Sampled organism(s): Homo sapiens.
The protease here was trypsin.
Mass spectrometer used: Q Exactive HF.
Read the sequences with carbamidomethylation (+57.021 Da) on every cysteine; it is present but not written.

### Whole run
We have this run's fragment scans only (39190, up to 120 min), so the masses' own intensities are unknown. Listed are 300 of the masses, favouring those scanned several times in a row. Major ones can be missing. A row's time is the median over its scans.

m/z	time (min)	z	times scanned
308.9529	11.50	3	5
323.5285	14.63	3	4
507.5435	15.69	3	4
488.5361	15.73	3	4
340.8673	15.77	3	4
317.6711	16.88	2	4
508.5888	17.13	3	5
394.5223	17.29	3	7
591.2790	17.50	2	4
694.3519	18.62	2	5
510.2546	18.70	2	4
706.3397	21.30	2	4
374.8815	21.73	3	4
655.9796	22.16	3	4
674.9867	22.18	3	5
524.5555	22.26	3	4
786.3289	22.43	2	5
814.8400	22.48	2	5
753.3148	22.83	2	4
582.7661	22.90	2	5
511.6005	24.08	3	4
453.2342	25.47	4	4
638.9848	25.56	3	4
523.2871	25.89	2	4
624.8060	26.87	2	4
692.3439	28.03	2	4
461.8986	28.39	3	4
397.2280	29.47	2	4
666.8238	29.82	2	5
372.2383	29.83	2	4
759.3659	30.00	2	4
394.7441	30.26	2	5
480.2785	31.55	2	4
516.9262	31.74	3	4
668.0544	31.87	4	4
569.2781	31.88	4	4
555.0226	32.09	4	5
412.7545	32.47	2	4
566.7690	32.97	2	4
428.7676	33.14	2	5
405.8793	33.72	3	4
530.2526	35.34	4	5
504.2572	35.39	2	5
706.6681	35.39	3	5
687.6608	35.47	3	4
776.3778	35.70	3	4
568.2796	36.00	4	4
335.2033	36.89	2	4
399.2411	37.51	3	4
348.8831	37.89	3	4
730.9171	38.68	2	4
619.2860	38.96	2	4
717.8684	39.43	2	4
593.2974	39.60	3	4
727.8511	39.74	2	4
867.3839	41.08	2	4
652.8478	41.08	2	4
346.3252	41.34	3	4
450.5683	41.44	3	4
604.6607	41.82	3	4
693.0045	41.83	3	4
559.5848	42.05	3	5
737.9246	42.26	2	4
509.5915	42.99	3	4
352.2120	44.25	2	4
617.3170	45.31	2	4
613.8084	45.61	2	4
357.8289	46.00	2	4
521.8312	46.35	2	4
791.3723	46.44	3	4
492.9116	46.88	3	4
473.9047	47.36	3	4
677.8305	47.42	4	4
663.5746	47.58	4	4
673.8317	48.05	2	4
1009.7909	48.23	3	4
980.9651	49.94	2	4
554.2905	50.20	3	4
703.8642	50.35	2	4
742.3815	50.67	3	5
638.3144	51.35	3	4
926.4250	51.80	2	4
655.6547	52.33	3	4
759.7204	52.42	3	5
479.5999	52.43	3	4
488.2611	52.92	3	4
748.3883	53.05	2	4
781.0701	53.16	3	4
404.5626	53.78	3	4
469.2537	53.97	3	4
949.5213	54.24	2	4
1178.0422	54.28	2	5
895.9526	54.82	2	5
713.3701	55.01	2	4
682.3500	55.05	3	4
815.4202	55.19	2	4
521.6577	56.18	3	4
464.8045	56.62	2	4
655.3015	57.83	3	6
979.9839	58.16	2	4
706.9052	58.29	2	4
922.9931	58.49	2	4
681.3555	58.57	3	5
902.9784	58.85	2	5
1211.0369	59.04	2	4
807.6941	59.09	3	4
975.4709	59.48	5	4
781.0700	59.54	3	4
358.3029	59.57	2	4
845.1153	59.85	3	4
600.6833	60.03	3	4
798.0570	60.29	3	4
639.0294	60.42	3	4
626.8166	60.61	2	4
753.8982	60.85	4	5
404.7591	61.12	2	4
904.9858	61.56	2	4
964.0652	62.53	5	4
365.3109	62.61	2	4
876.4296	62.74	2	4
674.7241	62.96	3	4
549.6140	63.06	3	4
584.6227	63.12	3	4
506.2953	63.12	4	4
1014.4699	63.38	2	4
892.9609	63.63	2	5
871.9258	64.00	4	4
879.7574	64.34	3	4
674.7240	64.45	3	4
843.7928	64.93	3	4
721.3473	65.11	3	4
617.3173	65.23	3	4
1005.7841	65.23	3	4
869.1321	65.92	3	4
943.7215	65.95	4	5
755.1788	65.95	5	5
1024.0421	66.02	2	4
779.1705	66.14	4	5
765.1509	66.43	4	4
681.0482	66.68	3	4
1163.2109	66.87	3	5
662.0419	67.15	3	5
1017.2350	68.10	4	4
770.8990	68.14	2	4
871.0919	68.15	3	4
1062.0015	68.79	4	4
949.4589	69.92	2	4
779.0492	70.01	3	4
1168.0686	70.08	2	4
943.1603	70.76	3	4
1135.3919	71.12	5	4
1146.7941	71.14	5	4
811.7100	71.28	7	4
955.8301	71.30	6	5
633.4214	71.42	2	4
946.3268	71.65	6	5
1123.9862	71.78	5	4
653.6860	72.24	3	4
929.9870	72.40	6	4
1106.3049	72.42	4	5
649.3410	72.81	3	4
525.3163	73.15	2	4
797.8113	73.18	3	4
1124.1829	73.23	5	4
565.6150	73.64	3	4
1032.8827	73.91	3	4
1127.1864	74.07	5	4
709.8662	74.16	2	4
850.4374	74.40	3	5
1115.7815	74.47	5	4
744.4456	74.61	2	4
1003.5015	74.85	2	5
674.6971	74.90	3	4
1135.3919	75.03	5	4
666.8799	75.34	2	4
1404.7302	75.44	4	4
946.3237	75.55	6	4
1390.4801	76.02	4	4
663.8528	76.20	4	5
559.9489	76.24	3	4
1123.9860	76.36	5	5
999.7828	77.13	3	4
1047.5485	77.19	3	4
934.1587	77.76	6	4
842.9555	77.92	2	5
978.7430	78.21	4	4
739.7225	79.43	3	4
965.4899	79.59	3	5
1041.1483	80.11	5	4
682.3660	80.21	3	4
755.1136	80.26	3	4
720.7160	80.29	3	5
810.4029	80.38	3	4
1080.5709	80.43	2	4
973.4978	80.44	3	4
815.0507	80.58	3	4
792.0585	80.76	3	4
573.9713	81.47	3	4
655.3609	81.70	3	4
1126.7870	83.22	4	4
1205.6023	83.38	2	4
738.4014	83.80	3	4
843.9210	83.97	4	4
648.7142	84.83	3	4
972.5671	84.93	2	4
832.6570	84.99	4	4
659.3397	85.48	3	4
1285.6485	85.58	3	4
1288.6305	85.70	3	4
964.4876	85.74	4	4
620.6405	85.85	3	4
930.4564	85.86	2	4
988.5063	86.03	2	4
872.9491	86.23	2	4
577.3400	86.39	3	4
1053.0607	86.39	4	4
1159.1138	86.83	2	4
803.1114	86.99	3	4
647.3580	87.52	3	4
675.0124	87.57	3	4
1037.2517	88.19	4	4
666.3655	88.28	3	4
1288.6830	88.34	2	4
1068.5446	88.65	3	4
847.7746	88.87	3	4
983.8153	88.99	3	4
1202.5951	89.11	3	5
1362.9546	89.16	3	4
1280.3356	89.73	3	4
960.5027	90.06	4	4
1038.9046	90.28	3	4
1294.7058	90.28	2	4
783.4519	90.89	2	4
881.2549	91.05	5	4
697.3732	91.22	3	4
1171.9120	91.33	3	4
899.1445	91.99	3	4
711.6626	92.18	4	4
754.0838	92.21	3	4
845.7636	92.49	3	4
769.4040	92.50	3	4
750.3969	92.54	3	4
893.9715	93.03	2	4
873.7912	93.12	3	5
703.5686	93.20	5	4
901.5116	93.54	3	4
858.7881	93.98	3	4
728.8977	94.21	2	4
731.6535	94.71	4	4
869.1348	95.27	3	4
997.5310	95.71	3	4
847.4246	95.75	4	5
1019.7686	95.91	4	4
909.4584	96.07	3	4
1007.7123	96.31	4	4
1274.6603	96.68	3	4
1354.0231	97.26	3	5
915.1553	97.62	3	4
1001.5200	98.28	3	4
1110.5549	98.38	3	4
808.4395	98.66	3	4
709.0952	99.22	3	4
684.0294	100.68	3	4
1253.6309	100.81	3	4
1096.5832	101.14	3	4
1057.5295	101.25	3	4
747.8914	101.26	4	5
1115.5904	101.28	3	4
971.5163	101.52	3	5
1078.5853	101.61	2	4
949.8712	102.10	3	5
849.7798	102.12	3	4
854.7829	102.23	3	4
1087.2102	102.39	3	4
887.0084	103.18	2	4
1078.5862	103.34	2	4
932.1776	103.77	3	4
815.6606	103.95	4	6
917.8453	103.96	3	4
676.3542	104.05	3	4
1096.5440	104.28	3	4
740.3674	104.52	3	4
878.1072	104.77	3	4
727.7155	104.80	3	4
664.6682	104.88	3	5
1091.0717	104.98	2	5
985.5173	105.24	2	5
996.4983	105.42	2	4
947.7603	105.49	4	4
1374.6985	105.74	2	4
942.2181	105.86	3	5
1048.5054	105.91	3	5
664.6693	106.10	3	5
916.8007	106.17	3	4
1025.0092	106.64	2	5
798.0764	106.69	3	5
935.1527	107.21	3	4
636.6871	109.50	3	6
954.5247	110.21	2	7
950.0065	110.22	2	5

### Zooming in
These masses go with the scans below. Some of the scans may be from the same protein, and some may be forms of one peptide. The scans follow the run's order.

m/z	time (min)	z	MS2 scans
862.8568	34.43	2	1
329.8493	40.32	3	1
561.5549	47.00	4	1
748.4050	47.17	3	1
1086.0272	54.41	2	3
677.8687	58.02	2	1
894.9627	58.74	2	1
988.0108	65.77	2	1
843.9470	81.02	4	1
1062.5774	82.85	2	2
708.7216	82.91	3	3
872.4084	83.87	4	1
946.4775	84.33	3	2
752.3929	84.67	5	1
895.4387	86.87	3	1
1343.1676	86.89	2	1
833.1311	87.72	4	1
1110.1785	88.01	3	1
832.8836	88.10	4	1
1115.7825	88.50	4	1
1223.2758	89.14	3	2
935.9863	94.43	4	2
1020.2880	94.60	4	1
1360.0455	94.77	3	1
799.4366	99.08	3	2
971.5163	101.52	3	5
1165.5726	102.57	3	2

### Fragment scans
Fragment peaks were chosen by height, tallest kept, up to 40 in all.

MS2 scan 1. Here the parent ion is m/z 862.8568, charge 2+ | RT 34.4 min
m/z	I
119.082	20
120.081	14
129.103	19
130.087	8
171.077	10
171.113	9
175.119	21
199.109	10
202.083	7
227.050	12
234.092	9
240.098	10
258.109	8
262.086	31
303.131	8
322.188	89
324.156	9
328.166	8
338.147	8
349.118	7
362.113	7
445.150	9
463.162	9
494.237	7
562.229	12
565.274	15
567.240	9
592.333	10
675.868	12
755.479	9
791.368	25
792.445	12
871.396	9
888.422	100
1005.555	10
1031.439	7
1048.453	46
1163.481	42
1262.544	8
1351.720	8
Candidate: TCSNVDCPPEAGDFR
Assignment confidence: 0.99
From: ADAMTS-like protein 1 (ADAMTSL1, Q8N6G6)
Peak annotations: 120.081 -> Imm-F | 175.119 -> y1 | 202.083 -> internal SN | 234.092 -> a2 | 240.098 -> internal EAG-H2O | 258.109 -> internal EAG | 262.086 -> b2 | 322.188 -> y2 | 324.156 -> internal PPE | 349.118 -> b3 | 362.113 -> internal CSN | 445.150 -> b4-H2O | 463.162 -> b4 | 494.237 -> y4 | 562.229 -> b5 | 565.274 -> y5 | 567.240 -> internal PPEAGD | 791.368 -> y7 | 871.396 -> y8-NH3 | 888.422 -> y8 | 1048.453 -> y9 | 1163.481 -> y10 | 1262.544 -> y11

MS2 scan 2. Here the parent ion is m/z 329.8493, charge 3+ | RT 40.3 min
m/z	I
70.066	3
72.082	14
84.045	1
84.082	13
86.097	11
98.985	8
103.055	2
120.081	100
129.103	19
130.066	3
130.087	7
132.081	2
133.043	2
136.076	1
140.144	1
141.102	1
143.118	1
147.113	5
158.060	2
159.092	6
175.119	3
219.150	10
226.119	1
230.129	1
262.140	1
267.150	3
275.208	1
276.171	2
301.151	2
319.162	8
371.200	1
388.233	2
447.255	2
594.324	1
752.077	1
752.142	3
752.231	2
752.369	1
Candidate: FVFFKGDK
Assignment confidence: 0.99
From: Matrix metalloproteinase-14 (MMP14, P50281) (or a close relative)
Peak annotations: 72.082 -> Imm-V | 84.082 -> Imm-K-NH3 | 120.081 -> Imm-F | 129.103 -> y1-H2O | 130.087 -> y1-NH3 | 147.113 -> y1 | 219.150 -> a2 | 262.140 -> y2 | 276.171 -> internal FK | 301.151 -> y3-H2O | 319.162 -> y3 | 371.200 -> y6++ | 447.255 -> y4 | 594.324 -> y5

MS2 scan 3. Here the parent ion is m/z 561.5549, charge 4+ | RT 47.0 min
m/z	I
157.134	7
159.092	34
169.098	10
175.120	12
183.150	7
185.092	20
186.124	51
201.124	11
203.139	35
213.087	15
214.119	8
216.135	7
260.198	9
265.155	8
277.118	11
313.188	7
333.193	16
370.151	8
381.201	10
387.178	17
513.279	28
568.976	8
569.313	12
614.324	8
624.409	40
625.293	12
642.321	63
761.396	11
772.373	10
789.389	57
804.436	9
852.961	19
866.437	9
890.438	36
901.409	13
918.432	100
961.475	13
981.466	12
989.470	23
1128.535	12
Candidate: NVIPDPSKYCGPYKPPGILK
Assignment confidence: 0.90
From: N(4)-(beta-N-acetylglucosaminyl)-L-asparaginase (AGA, P20933)
Peak annotations: 186.124 -> a2 | 214.119 -> b2 | 260.198 -> y2 | 568.976 -> y15+++ | 569.313 -> y15+++ isotope | 624.409 -> y6 | 804.436 -> y14++ | 852.961 -> y15++

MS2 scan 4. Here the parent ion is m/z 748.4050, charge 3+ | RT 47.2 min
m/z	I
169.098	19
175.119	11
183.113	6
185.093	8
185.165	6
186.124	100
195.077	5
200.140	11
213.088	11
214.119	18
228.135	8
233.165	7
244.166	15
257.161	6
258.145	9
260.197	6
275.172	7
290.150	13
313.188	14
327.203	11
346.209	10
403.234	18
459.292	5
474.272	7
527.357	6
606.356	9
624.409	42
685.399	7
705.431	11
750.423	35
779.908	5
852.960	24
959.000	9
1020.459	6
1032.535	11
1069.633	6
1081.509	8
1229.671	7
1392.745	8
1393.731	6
Same neutral mass as scan 3, at another charge and at about the same time. Recurring here: that scan's b2, y2, y6 and y15++.
Candidate: NVIPDPSKYCGPYKPPGILK
Assignment confidence: 0.90
From: N(4)-(beta-N-acetylglucosaminyl)-L-asparaginase (AGA, P20933)
Peak annotations: 185.093 -> internal PS | 186.124 -> a2 | 213.088 -> internal PD | 214.119 -> b2 | 260.197 -> y2 | 313.188 -> internal PSK | 327.203 -> b3 | 527.357 -> y5 | 624.409 -> y6 | 852.960 -> y15++ | 959.000 -> y17++ | 1069.633 -> y10 | 1229.671 -> y11 | 1392.745 -> y12

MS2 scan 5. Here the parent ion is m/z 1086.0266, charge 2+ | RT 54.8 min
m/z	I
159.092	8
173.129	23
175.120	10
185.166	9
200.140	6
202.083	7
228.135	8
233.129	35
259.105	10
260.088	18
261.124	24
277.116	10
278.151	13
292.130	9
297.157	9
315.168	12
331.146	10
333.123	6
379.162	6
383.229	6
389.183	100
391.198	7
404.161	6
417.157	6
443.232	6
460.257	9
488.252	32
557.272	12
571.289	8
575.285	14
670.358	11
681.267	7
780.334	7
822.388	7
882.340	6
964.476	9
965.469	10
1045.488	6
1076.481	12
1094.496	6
Candidate: not identified

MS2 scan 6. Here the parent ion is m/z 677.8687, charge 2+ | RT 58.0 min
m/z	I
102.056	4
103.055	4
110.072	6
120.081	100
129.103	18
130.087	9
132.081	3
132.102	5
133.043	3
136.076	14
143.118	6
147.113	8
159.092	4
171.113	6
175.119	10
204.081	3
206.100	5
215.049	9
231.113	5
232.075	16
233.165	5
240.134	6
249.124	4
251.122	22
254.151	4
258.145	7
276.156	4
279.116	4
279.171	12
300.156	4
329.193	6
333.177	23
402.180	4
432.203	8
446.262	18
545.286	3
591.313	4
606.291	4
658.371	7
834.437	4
Candidate: IGSVKYEGIEFI
Assignment confidence: 0.90
From: Soluble calcium-activated nucleotidase 1 (CANT1, Q8WVQ1)
Peak annotations: 102.056 -> Imm-E | 120.081 -> Imm-F | 132.102 -> y1 | 136.076 -> Imm-Y | 143.118 -> a2 | 171.113 -> b2 | 240.134 -> b3-H2O | 258.145 -> b3 | 279.171 -> y2 | 300.156 -> internal EGI | 834.437 -> b8

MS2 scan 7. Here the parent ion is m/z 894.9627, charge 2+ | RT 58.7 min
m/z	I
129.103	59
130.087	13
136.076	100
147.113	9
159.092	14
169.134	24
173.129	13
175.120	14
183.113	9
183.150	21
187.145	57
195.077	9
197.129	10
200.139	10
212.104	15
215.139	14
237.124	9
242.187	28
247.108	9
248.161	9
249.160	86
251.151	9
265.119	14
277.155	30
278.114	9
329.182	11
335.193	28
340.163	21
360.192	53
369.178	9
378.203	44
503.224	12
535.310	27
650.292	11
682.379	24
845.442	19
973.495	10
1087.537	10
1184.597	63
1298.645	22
Candidate: LYTINPNQYFSLSTK
Assignment confidence: 0.99
From: Protocadherin gamma-B1 (PCDHGB1, Q9Y5G3)
Peak annotations: 129.103 -> y1-H2O | 130.087 -> y1-NH3 | 136.076 -> Imm-Y | 147.113 -> y1 | 187.145 -> internal TI-CO | 197.129 -> internal TI-H2O | 212.104 -> internal NP | 215.139 -> internal TI | 237.124 -> internal YT-CO | 247.108 -> internal YT-H2O | 248.161 -> y2 | 249.160 -> a2 | 265.119 -> internal YT | 277.155 -> b2 | 329.182 -> internal TIN | 335.193 -> y3 | 340.163 -> internal PNQ | 360.192 -> b3-H2O | 378.203 -> b3 | 503.224 -> internal PNQY | 535.310 -> y5 | 650.292 -> internal PNQYF | 682.379 -> y6 | 845.442 -> y7 | 973.495 -> y8 | 1087.537 -> y9 | 1184.597 -> y10 | 1298.645 -> y11

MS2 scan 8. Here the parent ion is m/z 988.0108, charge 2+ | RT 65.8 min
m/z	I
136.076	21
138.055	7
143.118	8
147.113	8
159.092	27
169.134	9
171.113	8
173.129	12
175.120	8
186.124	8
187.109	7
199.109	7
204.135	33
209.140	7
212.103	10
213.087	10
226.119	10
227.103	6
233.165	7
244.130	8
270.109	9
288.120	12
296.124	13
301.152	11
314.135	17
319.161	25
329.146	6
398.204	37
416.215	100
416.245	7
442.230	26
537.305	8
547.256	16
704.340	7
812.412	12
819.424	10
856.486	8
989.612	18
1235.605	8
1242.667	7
Candidate: GLPTDKIDAALFWMPN[Deamidated]GK
Assignment confidence: 0.85
From: Matrix metalloproteinase-14 (MMP14, P50281)
Peak annotations: 143.118 -> a2 | 147.113 -> y1 | 159.092 -> Imm-W | 171.113 -> b2 | 186.124 -> y2-H2O | 187.109 -> y2-NH3 | 199.109 -> internal PT | 204.135 -> y2 | 213.087 -> internal PN[Deamidated] | 244.130 -> internal DK | 270.109 -> internal PN[Deamidated]G | 296.124 -> internal PTD-H2O | 301.152 -> y3-H2O | 314.135 -> internal PTD | 319.161 -> y3 | 398.204 -> y4-H2O | 416.215 -> y4 | 442.230 -> internal PTDK | 547.256 -> y5 | 1242.667 -> b12

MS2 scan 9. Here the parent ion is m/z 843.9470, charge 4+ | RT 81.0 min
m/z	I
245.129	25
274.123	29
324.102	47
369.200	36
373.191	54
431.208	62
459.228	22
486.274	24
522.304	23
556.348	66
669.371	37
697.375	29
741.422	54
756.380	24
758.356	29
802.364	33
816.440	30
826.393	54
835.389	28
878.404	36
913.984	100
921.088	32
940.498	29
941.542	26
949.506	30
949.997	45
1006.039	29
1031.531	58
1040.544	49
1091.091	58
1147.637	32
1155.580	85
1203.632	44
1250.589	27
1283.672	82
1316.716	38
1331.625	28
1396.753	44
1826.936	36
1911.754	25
Candidate: YCIGLNETQLGIIAPFWLKDTLENTIGHR
Assignment confidence: 0.90
From: Enoyl-CoA delta isomerase 1, mitochondrial (ECI1, P42126)
Peak annotations: 245.129 -> internal PF | 274.123 -> internal CI | 324.102 -> b2 | 369.200 -> y3 | 431.208 -> internal PFW | 697.375 -> y6 | 913.984 -> y15++ | 940.498 -> y16-H2O++ | 949.506 -> y16++ | 1006.039 -> y17++ | 1040.544 -> y9 | 1091.091 -> y19++ | 1147.637 -> y20++ | 1155.580 -> y10 | 1283.672 -> y11 | 1396.753 -> y12 | 1826.936 -> y15

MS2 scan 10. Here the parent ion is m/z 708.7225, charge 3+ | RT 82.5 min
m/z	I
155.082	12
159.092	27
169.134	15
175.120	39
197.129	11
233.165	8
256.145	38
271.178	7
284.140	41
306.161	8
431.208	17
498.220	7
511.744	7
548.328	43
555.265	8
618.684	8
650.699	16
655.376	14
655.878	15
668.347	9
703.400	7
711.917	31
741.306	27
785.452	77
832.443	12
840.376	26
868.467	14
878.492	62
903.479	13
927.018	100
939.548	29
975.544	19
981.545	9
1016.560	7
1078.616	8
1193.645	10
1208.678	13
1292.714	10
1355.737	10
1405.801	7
Candidate: SSPPWFIVDRPFLFFIR
Assignment confidence: 0.99
From: Glia-derived nexin (SERPINE2, P07093)
Peak annotations: 159.092 -> Imm-W | 175.120 -> y1 | 256.145 -> internal PW-CO | 271.178 -> y2-NH3 | 284.140 -> internal PW | 431.208 -> internal PWF | 548.328 -> y8++ | 650.699 -> y15+++ | 655.376 -> y10++ | 655.878 -> y10++ isotope | 703.400 -> y11-NH3++ | 711.917 -> y11++ | 785.452 -> y12++ | 878.492 -> y13++ | 927.018 -> y14++ | 939.548 -> y7 | 975.544 -> y15++ | 1078.616 -> y8-NH3 | 1193.645 -> y9-NH3 | 1292.714 -> y10-NH3 | 1405.801 -> y11-NH3

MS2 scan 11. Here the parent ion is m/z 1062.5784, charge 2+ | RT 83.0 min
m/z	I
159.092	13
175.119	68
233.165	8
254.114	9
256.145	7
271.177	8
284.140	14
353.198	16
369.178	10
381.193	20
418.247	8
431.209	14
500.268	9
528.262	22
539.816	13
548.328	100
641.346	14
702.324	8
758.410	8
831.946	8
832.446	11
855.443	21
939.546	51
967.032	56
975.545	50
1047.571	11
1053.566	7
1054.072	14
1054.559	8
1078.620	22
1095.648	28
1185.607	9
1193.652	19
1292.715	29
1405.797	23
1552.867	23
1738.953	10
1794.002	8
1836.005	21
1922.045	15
The same neutral mass as scan 10, at another charge and at about the same time. Recurring here: scan 10's y1, y7, y8++ and y15++.
Candidate: SSPPWFIVDRPFLFFIR
Assignment confidence: 0.90
From: Glia-derived nexin (SERPINE2, P07093)
Peak annotations: 159.092 -> Imm-W | 175.119 -> y1 | 254.114 -> b3-H2O | 256.145 -> internal PW-CO | 271.177 -> y2-NH3 | 284.140 -> internal PW | 369.178 -> b4 | 381.193 -> internal PPW | 418.247 -> y3-NH3 | 431.209 -> internal PWF | 528.262 -> internal PPWF | 539.816 -> y8-NH3++ | 548.328 -> y8++ | 641.346 -> internal PPWFI | 702.324 -> b6 | 939.546 -> y7 | 967.032 -> y15-NH3++ | 975.545 -> y15++ | 1053.566 -> prec-H2O++ | 1054.072 -> prec-NH3++ | 1078.620 -> y8-NH3 | 1095.648 -> y8 | 1185.607 -> b10 | 1193.652 -> y9-NH3 | 1292.715 -> y10-NH3 | 1405.797 -> y11-NH3 | 1552.867 -> y12-NH3 | 1738.953 -> y13-NH3 | 1836.005 -> y14-NH3

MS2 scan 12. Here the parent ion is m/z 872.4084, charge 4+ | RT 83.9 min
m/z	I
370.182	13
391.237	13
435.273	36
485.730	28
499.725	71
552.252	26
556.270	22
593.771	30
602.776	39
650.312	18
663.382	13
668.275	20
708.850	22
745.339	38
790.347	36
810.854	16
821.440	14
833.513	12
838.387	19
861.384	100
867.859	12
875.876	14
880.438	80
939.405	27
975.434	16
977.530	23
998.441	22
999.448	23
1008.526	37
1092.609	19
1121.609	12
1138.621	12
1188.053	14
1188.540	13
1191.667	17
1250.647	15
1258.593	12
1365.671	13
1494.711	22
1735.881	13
Candidate: RFQQDDAHIFCAMEQIEDEIKGCLDFLR via the M+2 peak
Assignment confidence: 0.95
From: Threonine--tRNA ligase 1, cytoplasmic (TARS1, P26639)
Peak annotations: 435.273 -> y3 | 499.725 -> b8++ | 556.270 -> b9++ | 663.382 -> y5 | 745.339 -> b12++ | 790.347 -> b6 | 810.854 -> b13++ | 861.384 -> b7 | 880.438 -> y7 | 939.405 -> b15++ | 998.441 -> b8 | 999.448 -> b8 isotope | 1008.526 -> y8 | 1121.609 -> y9 | 1250.647 -> y10 | 1258.593 -> b10 | 1365.671 -> y11 | 1494.711 -> y12 | 1735.881 -> y14

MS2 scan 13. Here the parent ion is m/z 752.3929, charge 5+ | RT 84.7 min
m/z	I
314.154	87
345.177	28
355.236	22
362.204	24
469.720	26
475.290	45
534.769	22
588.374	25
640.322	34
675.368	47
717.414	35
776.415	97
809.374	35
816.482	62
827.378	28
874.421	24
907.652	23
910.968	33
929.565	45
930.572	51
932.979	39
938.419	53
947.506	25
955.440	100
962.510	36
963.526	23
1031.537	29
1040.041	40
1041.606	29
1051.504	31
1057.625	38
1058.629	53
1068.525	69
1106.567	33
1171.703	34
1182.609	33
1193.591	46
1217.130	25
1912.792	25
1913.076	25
Candidate: QLNHFWEIVVQDGITLITKEEASGSSVTAEEAKK
Assignment confidence: 0.90
From: X-ray repair cross-complementing protein 5 (XRCC5, P13010)
Peak annotations: 475.290 -> y4 | 534.769 -> b8++ | 640.322 -> b5 | 675.368 -> y6 | 776.415 -> y7 | 809.374 -> b6-NH3 | 932.979 -> y18++ | 938.419 -> b7-NH3 | 947.506 -> b16++ | 955.440 -> b7 | 962.510 -> y9 | 1031.537 -> y10-H2O | 1040.041 -> y20++ | 1051.504 -> b8-NH3 | 1068.525 -> b8 | 1106.567 -> y11 | 1182.609 -> y23++ | 1193.591 -> y12

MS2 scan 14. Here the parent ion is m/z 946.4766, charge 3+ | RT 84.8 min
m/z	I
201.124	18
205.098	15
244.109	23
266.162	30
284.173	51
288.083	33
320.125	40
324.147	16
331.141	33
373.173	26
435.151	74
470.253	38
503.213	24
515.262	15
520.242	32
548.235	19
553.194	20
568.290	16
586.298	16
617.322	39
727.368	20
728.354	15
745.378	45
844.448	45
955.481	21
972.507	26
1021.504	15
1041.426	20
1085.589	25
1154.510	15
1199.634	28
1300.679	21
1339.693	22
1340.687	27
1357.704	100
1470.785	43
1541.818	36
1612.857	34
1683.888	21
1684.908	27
Candidate: FGDDLYSGWLAAALGTNLQVQFWHK
Assignment confidence: 0.99
From: Deoxyribonuclease-2-alpha (DNASE2, O00115)
Peak annotations: 205.098 -> b2 | 244.109 -> internal GW | 266.162 -> y2-H2O | 284.173 -> y2 | 288.083 -> internal GDD | 320.125 -> b3 | 324.147 -> internal WH | 331.141 -> internal SGW | 435.151 -> b4 | 470.253 -> y3 | 520.242 -> a5 | 548.235 -> b5 | 617.322 -> y4 | 728.354 -> y5-NH3 | 745.378 -> y5 | 844.448 -> y6 | 955.481 -> y7-NH3 | 972.507 -> y7 | 1041.426 -> b9 | 1085.589 -> y8 | 1154.510 -> b10 | 1199.634 -> y9 | 1300.679 -> y10 | 1339.693 -> y11-H2O | 1340.687 -> y11-NH3 | 1357.704 -> y11 | 1470.785 -> y12 | 1541.818 -> y13 | 1612.857 -> y14 | 1683.888 -> y15

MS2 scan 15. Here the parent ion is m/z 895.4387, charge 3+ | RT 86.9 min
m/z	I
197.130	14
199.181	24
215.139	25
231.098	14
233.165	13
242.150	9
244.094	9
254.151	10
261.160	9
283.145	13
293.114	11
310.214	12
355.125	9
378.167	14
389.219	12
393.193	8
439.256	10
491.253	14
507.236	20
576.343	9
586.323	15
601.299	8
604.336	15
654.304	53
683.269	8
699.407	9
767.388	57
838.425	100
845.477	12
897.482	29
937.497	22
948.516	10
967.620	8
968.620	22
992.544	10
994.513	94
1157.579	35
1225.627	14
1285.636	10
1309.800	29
Candidate: ILTEFLQFYEDQYGVALFNSMR
Assignment confidence: 0.90
From: Protein Niban 2 (NIBAN2, Q96TA1)
Peak annotations: 197.130 -> internal LT-H2O | 199.181 -> a2 | 215.139 -> internal LT | 231.098 -> internal TE | 233.165 -> internal FL-CO | 242.150 -> internal LQ | 244.094 -> internal DQ | 261.160 -> internal FL | 293.114 -> internal YE | 310.214 -> b3-H2O | 378.167 -> internal TEF | 389.219 -> internal FLQ | 393.193 -> y3 | 439.256 -> b4-H2O | 491.253 -> internal LTEF | 507.236 -> y4 | 576.343 -> a5 | 586.323 -> b5-H2O | 604.336 -> b5 | 654.304 -> y5 | 699.407 -> b6-H2O | 767.388 -> y6 | 838.425 -> y7 | 845.477 -> b7 | 937.497 -> y8 | 992.544 -> b8 | 994.513 -> y9 | 1157.579 -> y10 | 1285.636 -> y11

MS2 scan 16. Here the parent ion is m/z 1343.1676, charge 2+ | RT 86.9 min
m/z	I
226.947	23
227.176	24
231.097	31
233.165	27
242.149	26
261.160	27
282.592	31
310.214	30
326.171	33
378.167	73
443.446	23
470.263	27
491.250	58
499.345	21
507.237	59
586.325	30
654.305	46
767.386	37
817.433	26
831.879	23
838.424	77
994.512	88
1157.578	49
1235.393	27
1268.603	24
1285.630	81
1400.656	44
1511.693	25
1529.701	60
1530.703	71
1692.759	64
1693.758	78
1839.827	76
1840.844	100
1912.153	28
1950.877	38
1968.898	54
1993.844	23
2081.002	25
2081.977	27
Candidate: ILTEFLQFYEDQYGVALFNSMR via the M+1 peak
Assignment confidence: 0.95
From: Protein Niban 2 (NIBAN2, Q96TA1)
Peak annotations: 227.176 -> b2 | 231.097 -> internal TE | 233.165 -> internal FL-CO | 242.149 -> internal LQ | 261.160 -> internal FL | 310.214 -> b3-H2O | 378.167 -> internal TEF | 491.250 -> internal LTEF | 507.237 -> y4 | 586.325 -> b5-H2O | 654.305 -> y5 | 767.386 -> y6 | 838.424 -> y7 | 994.512 -> y9 | 1157.578 -> y10 | 1268.603 -> y11-NH3 | 1285.630 -> y11 | 1400.656 -> y12 | 1511.693 -> y13-H2O | 1529.701 -> y13 | 1530.703 -> y13 isotope | 1692.759 -> y14 | 1693.758 -> y14 isotope | 1839.827 -> y15 | 1840.844 -> y15 isotope | 1950.877 -> y16-NH3 | 2081.002 -> y17

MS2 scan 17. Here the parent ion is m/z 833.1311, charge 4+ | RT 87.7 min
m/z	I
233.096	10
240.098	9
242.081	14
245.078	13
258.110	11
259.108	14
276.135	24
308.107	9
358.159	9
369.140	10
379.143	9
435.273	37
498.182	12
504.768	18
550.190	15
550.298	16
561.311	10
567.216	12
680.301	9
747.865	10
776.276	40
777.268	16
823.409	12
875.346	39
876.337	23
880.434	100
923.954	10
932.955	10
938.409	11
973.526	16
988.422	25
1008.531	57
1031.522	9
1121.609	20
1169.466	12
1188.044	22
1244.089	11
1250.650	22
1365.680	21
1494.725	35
Candidate: FQQ[Deamidated]DDAHIFCAMEQIEDEIKGCLDFLR
Assignment confidence: 0.45
Other candidates: FQQDDAHIFCAMEQIEDEIKGCLDFLR via the M+1 peak (0.35)
From: Threonine--tRNA ligase 1, cytoplasmic (TARS1, P26639), if the peptide is right
Peak annotations (first sequence): 245.078 -> internal Q[Deamidated]D | 258.110 -> internal QQ[Deamidated] | 259.108 -> b2-NH3 | 276.135 -> b2 | 308.107 -> internal FC | 358.159 -> internal IED | 379.143 -> internal FCA | 435.273 -> y3 | 504.768 -> y8++ | 550.298 -> y4 | 561.311 -> y9++ | 747.865 -> y12++ | 823.409 -> y6 | 880.434 -> y7 | 923.954 -> y15-H2O++ | 932.955 -> y15++ | 938.409 -> b8-H2O | 1008.531 -> y8 | 1121.609 -> y9 | 1244.089 -> y20++ | 1250.650 -> y10 | 1365.680 -> y11 | 1494.725 -> y12

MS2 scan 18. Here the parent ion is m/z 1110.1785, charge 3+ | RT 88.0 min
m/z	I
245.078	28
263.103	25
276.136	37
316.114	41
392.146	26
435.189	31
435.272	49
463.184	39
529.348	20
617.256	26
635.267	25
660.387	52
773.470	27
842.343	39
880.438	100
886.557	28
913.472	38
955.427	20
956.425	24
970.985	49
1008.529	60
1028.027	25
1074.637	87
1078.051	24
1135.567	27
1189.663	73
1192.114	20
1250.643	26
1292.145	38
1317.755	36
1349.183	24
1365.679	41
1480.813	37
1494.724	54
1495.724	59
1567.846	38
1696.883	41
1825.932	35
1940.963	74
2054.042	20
Candidate: FQQDDAHIFCAMEQIEDEIKGCLDFLR
Assignment confidence: 0.90
From: Threonine--tRNA ligase 1, cytoplasmic (TARS1, P26639)
Peak annotations: 276.136 -> b2 | 435.272 -> y3 | 842.343 -> b7 | 880.438 -> y7 | 955.427 -> b8 | 956.425 -> b8 isotope | 1008.529 -> y8 | 1250.643 -> y10 | 1365.679 -> y11 | 1494.724 -> y12 | 1495.724 -> y12 isotope

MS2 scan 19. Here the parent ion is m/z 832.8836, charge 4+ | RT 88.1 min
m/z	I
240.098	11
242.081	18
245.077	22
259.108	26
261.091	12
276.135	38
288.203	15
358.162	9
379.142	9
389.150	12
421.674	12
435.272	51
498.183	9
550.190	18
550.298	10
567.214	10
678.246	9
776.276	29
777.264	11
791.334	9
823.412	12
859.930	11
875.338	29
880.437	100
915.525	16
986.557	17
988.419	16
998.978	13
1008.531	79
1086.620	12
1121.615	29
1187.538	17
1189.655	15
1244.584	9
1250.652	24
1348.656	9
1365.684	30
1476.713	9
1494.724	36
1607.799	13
Same neutral mass as scan 18, at another charge and at about the same time. Shared peaks include scan 18's b2, y3, y7, y8, y10, y11 and y12.
Candidate: FQQDDAHIFCAMEQIEDEIKGCLDFLR
Assignment confidence: 0.99
From: Threonine--tRNA ligase 1, cytoplasmic (TARS1, P26639)
Peak annotations: 245.077 -> internal ED | 259.108 -> b2-NH3 | 261.091 -> internal ME | 276.135 -> b2 | 288.203 -> y2 | 358.162 -> internal IED | 379.142 -> internal FCA | 389.150 -> internal MEQ | 421.674 -> b7++ | 435.272 -> y3 | 550.298 -> y4 | 823.412 -> y6 | 859.930 -> y14-NH3++ | 880.437 -> y7 | 1008.531 -> y8 | 1121.615 -> y9 | 1187.538 -> y19++ | 1250.652 -> y10 | 1348.656 -> y11-NH3 | 1365.684 -> y11 | 1476.713 -> y12-H2O | 1494.724 -> y12 | 1607.799 -> y13

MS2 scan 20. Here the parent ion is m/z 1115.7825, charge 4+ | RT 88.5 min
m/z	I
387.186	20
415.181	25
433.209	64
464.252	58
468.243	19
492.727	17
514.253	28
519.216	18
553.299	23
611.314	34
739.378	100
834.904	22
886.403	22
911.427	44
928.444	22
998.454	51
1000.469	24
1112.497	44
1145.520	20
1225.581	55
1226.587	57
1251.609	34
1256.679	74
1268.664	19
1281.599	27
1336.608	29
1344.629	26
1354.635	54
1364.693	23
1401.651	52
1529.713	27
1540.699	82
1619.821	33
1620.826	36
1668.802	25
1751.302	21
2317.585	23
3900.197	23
Candidate: FLGDIEVWDQAEKQLENSLNEFGEKWELNSGDGAFYGPK
Assignment confidence: 0.90
From: Threonine--tRNA ligase 1, cytoplasmic (TARS1, P26639)
Peak annotations: 415.181 -> internal GDIE | 433.209 -> b4 | 464.252 -> y4 | 611.314 -> y5 | 739.378 -> y7 | 834.904 -> y15++ | 911.427 -> y9 | 998.454 -> y10 | 1112.497 -> y11 | 1225.581 -> y12 | 1226.587 -> y12 isotope | 1336.608 -> y13-H2O | 1344.629 -> y24++ | 1354.635 -> y13 | 1540.699 -> y14 | 1668.802 -> y15

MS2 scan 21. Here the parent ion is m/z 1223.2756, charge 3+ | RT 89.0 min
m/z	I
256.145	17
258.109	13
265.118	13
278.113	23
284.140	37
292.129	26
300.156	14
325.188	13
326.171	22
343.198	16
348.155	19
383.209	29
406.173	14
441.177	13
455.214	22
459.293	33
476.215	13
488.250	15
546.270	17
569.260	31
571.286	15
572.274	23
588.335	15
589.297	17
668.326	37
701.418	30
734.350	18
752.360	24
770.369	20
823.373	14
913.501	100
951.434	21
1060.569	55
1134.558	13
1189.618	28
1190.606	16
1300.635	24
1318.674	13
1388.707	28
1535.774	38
Candidate: QLTYTYPWVYNYQLEGIFAQEFPDLENVVK
Assignment confidence: 0.90
From: Deoxyribonuclease-2-alpha (DNASE2, O00115)
Peak annotations: 256.145 -> internal PW-CO | 258.109 -> internal QE | 265.118 -> internal TY | 278.113 -> internal YN | 284.140 -> internal PW | 292.129 -> internal YQ | 300.156 -> internal LEG | 325.188 -> b3-H2O | 326.171 -> b3-NH3 | 343.198 -> b3 | 383.209 -> internal PWV | 406.173 -> internal NYQ | 441.177 -> internal YNY | 455.214 -> internal PDLE | 459.293 -> y4 | 476.215 -> internal FAQE | 488.250 -> b4-H2O | 546.270 -> internal YPWV | 569.260 -> internal PDLEN | 588.335 -> y5 | 589.297 -> b5-H2O | 668.326 -> internal PDLENV | 701.418 -> y6 | 752.360 -> b6-H2O | 770.369 -> b6 | 823.373 -> internal PWVYNY | 913.501 -> y8 | 1060.569 -> y9 | 1134.558 -> b9-H2O | 1189.618 -> y10 | 1300.635 -> y11-NH3 | 1388.707 -> y12 | 1535.774 -> y13

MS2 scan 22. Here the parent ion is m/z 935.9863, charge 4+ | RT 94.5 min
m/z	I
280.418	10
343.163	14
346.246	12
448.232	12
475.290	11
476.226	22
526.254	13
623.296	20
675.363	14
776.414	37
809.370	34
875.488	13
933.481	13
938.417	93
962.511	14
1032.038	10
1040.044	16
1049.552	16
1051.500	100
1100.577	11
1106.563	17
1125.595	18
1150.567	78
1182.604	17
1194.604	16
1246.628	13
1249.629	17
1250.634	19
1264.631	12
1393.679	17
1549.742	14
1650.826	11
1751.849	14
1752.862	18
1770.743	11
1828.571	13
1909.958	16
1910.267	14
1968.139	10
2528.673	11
Relative to scan 13, this peptide measures about 17.01 Da lighter. The peaks in common include scan 13's y4, y6, y7, y9, y11, y20++ and y23++. Moved by the same mass, divided by the ion's charge: that scan's b5 to 623.296, b7 to 938.417, b8 to 1051.500, b8++ to 526.254.
Candidate: [Gln->pyro-Glu]-QLNHFWEIVVQDGITLITKEEASGSSVTAEEAKK
Assignment confidence: 0.99
From: X-ray repair cross-complementing protein 5 (XRCC5, P13010)
Peak annotations: 343.163 -> internal VQD | 346.246 -> y3 | 448.232 -> a4 | 475.290 -> y4 | 476.226 -> b4 | 526.254 -> b8++ | 623.296 -> b5 | 675.363 -> y6 | 776.414 -> y7 | 809.370 -> b6 | 875.488 -> y8 | 938.417 -> b7 | 962.511 -> y9 | 1040.044 -> y20++ | 1049.552 -> y10 | 1051.500 -> b8 | 1106.563 -> y11 | 1150.567 -> b9 | 1182.604 -> y23++ | 1246.628 -> y24++ | 1249.629 -> b10 | 1250.634 -> b10 isotope | 1264.631 -> y13 | 1393.679 -> y14 | 1549.742 -> b13 | 1650.826 -> y16 | 1751.849 -> y17 | 1752.862 -> y17 isotope

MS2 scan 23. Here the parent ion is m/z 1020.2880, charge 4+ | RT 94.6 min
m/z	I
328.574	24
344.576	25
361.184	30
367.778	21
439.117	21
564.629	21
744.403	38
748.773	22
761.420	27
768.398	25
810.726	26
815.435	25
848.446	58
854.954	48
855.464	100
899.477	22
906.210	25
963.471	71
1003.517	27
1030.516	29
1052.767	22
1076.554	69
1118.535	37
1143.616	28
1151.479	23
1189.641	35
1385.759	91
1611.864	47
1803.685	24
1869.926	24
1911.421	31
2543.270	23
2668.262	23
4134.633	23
Candidate: QDLTQSLIMIQPILYAYSFSGPPEPVLLDSSSILADR
Assignment confidence: 0.90
From: Protein transport protein Sec23A (SEC23A, Q15436)
Peak annotations: 361.184 -> y3 | 744.403 -> y7-NH3 | 761.420 -> y7 | 768.398 -> b7-H2O | 848.446 -> y8 | 854.954 -> y16++ | 899.477 -> b8 | 963.471 -> y9 | 1030.516 -> b9 | 1076.554 -> y10 | 1143.616 -> b10 | 1189.641 -> y11 | 1385.759 -> y13 | 1611.864 -> y15

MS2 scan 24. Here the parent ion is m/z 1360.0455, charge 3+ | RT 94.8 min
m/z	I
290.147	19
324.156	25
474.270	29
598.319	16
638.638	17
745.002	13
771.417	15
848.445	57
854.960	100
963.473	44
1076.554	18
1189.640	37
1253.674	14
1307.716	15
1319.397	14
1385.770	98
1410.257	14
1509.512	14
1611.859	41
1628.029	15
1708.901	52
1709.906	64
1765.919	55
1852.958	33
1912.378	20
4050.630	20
Same neutral mass as scan 23, at another charge and at about the same time. Shared peaks include that scan's y8, y9, y10, y11, y13, y15 and y16++.
Candidate: QDLTQSLIMIQPILYAYSFSGPPEPVLLDSSSILADR
Assignment confidence: 0.90
From: Protein transport protein Sec23A (SEC23A, Q15436)
Peak annotations: 290.147 -> y2 | 324.156 -> internal PPE | 474.270 -> y4 | 848.445 -> y8 | 854.960 -> y16++ | 963.473 -> y9 | 1076.554 -> y10 | 1189.640 -> y11 | 1385.770 -> y13 | 1611.859 -> y15 | 1708.901 -> y16 | 1709.906 -> y16 isotope | 1765.919 -> y17 | 1852.958 -> y18

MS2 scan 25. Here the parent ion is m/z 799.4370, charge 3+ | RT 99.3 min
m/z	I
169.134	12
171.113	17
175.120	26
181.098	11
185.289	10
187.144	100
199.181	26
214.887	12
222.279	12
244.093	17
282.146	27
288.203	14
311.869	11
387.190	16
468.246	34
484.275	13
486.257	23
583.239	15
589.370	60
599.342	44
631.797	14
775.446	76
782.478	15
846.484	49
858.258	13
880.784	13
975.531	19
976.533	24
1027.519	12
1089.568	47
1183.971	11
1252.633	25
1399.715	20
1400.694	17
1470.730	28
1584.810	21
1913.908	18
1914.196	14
Candidate: TLPTTSVIIAFYNEAWSTLLR
Assignment confidence: 0.99
From: Polypeptide N-acetylgalactosaminyltransferase 4 (GALNT4, Q8N4A0)
Peak annotations: 175.120 -> y1 | 187.144 -> a2 | 244.093 -> internal NE | 288.203 -> y2 | 387.190 -> internal PTTS | 486.257 -> internal PTTSV | 589.370 -> y5 | 599.342 -> internal PTTSVI | 775.446 -> y6 | 846.484 -> y7 | 975.531 -> y8 | 1089.568 -> y9 | 1252.633 -> y10 | 1399.715 -> y11 | 1470.730 -> y12

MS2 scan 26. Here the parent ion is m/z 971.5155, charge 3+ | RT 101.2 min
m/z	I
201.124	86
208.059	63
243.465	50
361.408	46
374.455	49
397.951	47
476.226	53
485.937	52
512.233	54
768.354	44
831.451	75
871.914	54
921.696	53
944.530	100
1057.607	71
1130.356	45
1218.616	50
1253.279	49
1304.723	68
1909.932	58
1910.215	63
Candidate: DIVDSIKGELSGHFEDLLLAIVNCVR
Assignment confidence: 0.60
From: Annexin A3 (ANXA3, P12429), if the peptide is right
Peak annotations: 201.124 -> a2 | 512.233 -> b5-H2O | 831.451 -> y7 | 871.914 -> b16++ | 944.530 -> y8 | 1057.607 -> y9

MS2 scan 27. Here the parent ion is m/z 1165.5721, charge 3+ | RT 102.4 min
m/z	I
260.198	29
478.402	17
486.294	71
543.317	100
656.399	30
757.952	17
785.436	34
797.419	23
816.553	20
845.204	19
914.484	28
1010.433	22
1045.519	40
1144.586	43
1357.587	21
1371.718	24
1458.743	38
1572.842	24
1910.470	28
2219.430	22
Candidate: ELYGTWEMLCGNEVQILSNLVMEELGPELK
Assignment confidence: 0.90
From: Protein Niban 2 (NIBAN2, Q96TA1)
Peak annotations: 260.198 -> y2 | 486.294 -> y4 | 543.317 -> y5 | 656.399 -> y6 | 785.436 -> y7 | 914.484 -> y8 | 1010.433 -> b8 | 1045.519 -> y9 | 1144.586 -> y10 | 1371.718 -> y12 | 1458.743 -> y13

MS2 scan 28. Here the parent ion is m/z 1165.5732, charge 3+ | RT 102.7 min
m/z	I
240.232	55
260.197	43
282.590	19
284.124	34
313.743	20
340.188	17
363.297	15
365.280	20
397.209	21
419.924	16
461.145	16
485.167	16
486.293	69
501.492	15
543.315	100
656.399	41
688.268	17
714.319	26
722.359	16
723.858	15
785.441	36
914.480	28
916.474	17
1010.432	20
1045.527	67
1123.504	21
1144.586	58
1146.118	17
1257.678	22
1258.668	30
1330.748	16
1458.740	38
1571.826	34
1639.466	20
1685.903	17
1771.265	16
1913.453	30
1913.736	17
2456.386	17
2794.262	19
The same precursor as scan 27 and at about the same time. Shared peaks include scan 27's y4, y5, y6, y7, y8, y9, y10 and y13.
Candidate: ELYGTWEMLCGNEVQILSNLVMEELGPELK
Assignment confidence: 0.90
From: Protein Niban 2 (NIBAN2, Q96TA1)
Peak annotations: 260.197 -> y2 | 284.124 -> internal GPE | 340.188 -> internal PEL | 397.209 -> internal ELGP | 461.145 -> internal CGNE | 486.293 -> y4 | 543.315 -> y5 | 656.399 -> y6 | 785.441 -> y7 | 914.480 -> y8 | 1010.432 -> b8 | 1045.527 -> y9 | 1123.504 -> b9 | 1144.586 -> y10 | 1257.678 -> y11 | 1458.740 -> y13 | 1571.826 -> y14

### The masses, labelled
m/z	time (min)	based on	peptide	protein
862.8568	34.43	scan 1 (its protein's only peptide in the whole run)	TCSNVDCPPEAGDFR	ADAMTSL1 (rests on one peptide)
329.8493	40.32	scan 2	FVFFKGDK	MMP14 (or a close relative)
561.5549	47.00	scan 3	NVIPDPSKYCGPYKPPGILK	AGA
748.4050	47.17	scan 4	NVIPDPSKYCGPYKPPGILK	AGA
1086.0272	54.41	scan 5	unknown	-
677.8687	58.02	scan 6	IGSVKYEGIEFI	CANT1
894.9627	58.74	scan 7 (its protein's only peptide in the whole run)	LYTINPNQYFSLSTK	PCDHGB1 (rests on one peptide)
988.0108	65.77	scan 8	GLPTDKIDAALFWMPN[Deamidated]GK	MMP14
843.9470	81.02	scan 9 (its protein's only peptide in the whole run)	YCIGLNETQLGIIAPFWLKDTLENTIGHR	ECI1 (rests on one peptide)
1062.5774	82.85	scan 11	SSPPWFIVDRPFLFFIR	SERPINE2
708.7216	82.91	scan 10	SSPPWFIVDRPFLFFIR	SERPINE2
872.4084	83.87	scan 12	RFQQDDAHIFCAMEQIEDEIKGCLDFLR via the M+2 peak	TARS1
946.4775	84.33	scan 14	FGDDLYSGWLAAALGTNLQVQFWHK	DNASE2
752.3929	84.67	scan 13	QLNHFWEIVVQDGITLITKEEASGSSVTAEEAKK	XRCC5
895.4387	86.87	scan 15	ILTEFLQFYEDQYGVALFNSMR	NIBAN2
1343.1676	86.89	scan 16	ILTEFLQFYEDQYGVALFNSMR via the M+1 peak	NIBAN2
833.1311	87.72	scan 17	FQQ[Deamidated]DDAHIFCAMEQIEDEIKGCLDFLR (only a guess)	TARS1, if the peptide is right
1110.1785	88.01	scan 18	FQQDDAHIFCAMEQIEDEIKGCLDFLR	TARS1
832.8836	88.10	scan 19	FQQDDAHIFCAMEQIEDEIKGCLDFLR	TARS1
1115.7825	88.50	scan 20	FLGDIEVWDQAEKQLENSLNEFGEKWELNSGDGAFYGPK	TARS1
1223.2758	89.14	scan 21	QLTYTYPWVYNYQLEGIFAQEFPDLENVVK	DNASE2
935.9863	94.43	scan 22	[Gln->pyro-Glu]-QLNHFWEIVVQDGITLITKEEASGSSVTAEEAKK	XRCC5
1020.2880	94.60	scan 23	QDLTQSLIMIQPILYAYSFSGPPEPVLLDSSSILADR	SEC23A
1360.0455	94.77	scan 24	QDLTQSLIMIQPILYAYSFSGPPEPVLLDSSSILADR	SEC23A
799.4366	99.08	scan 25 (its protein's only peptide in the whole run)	TLPTTSVIIAFYNEAWSTLLR	GALNT4 (rests on one peptide)
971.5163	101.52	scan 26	DIVDSIKGELSGHFEDLLLAIVNCVR (uncertain)	ANXA3, if the peptide is right
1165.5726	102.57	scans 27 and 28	ELYGTWEMLCGNEVQILSNLVMEELGPELK	NIBAN2

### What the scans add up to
- Scans 2 and 8: 2 peptides of Matrix metalloproteinase-14 (MMP14, P50281). These scans cover residues 379-386 and 409-426 of its 582 residues. 1 of the peptides could also come from a close relative.
- Scans 12, 18, 19 and 20: 3 peptides of Threonine--tRNA ligase 1, cytoplasmic (TARS1, P26639). These scans cover residues 457-484 and 505-543 of its 723 residues. Scan 17 may belong here too.
- Scans 14 and 21: 2 peptides of Deoxyribonuclease-2-alpha (DNASE2, O00115). These scans cover residues 173-202 and 234-258 of its 360 residues.
- Scans 15, 16, 27 and 28: 2 peptides of Protein Niban 2 (NIBAN2, Q96TA1). These scans cover residues 24-45 and 221-250 of its 746 residues.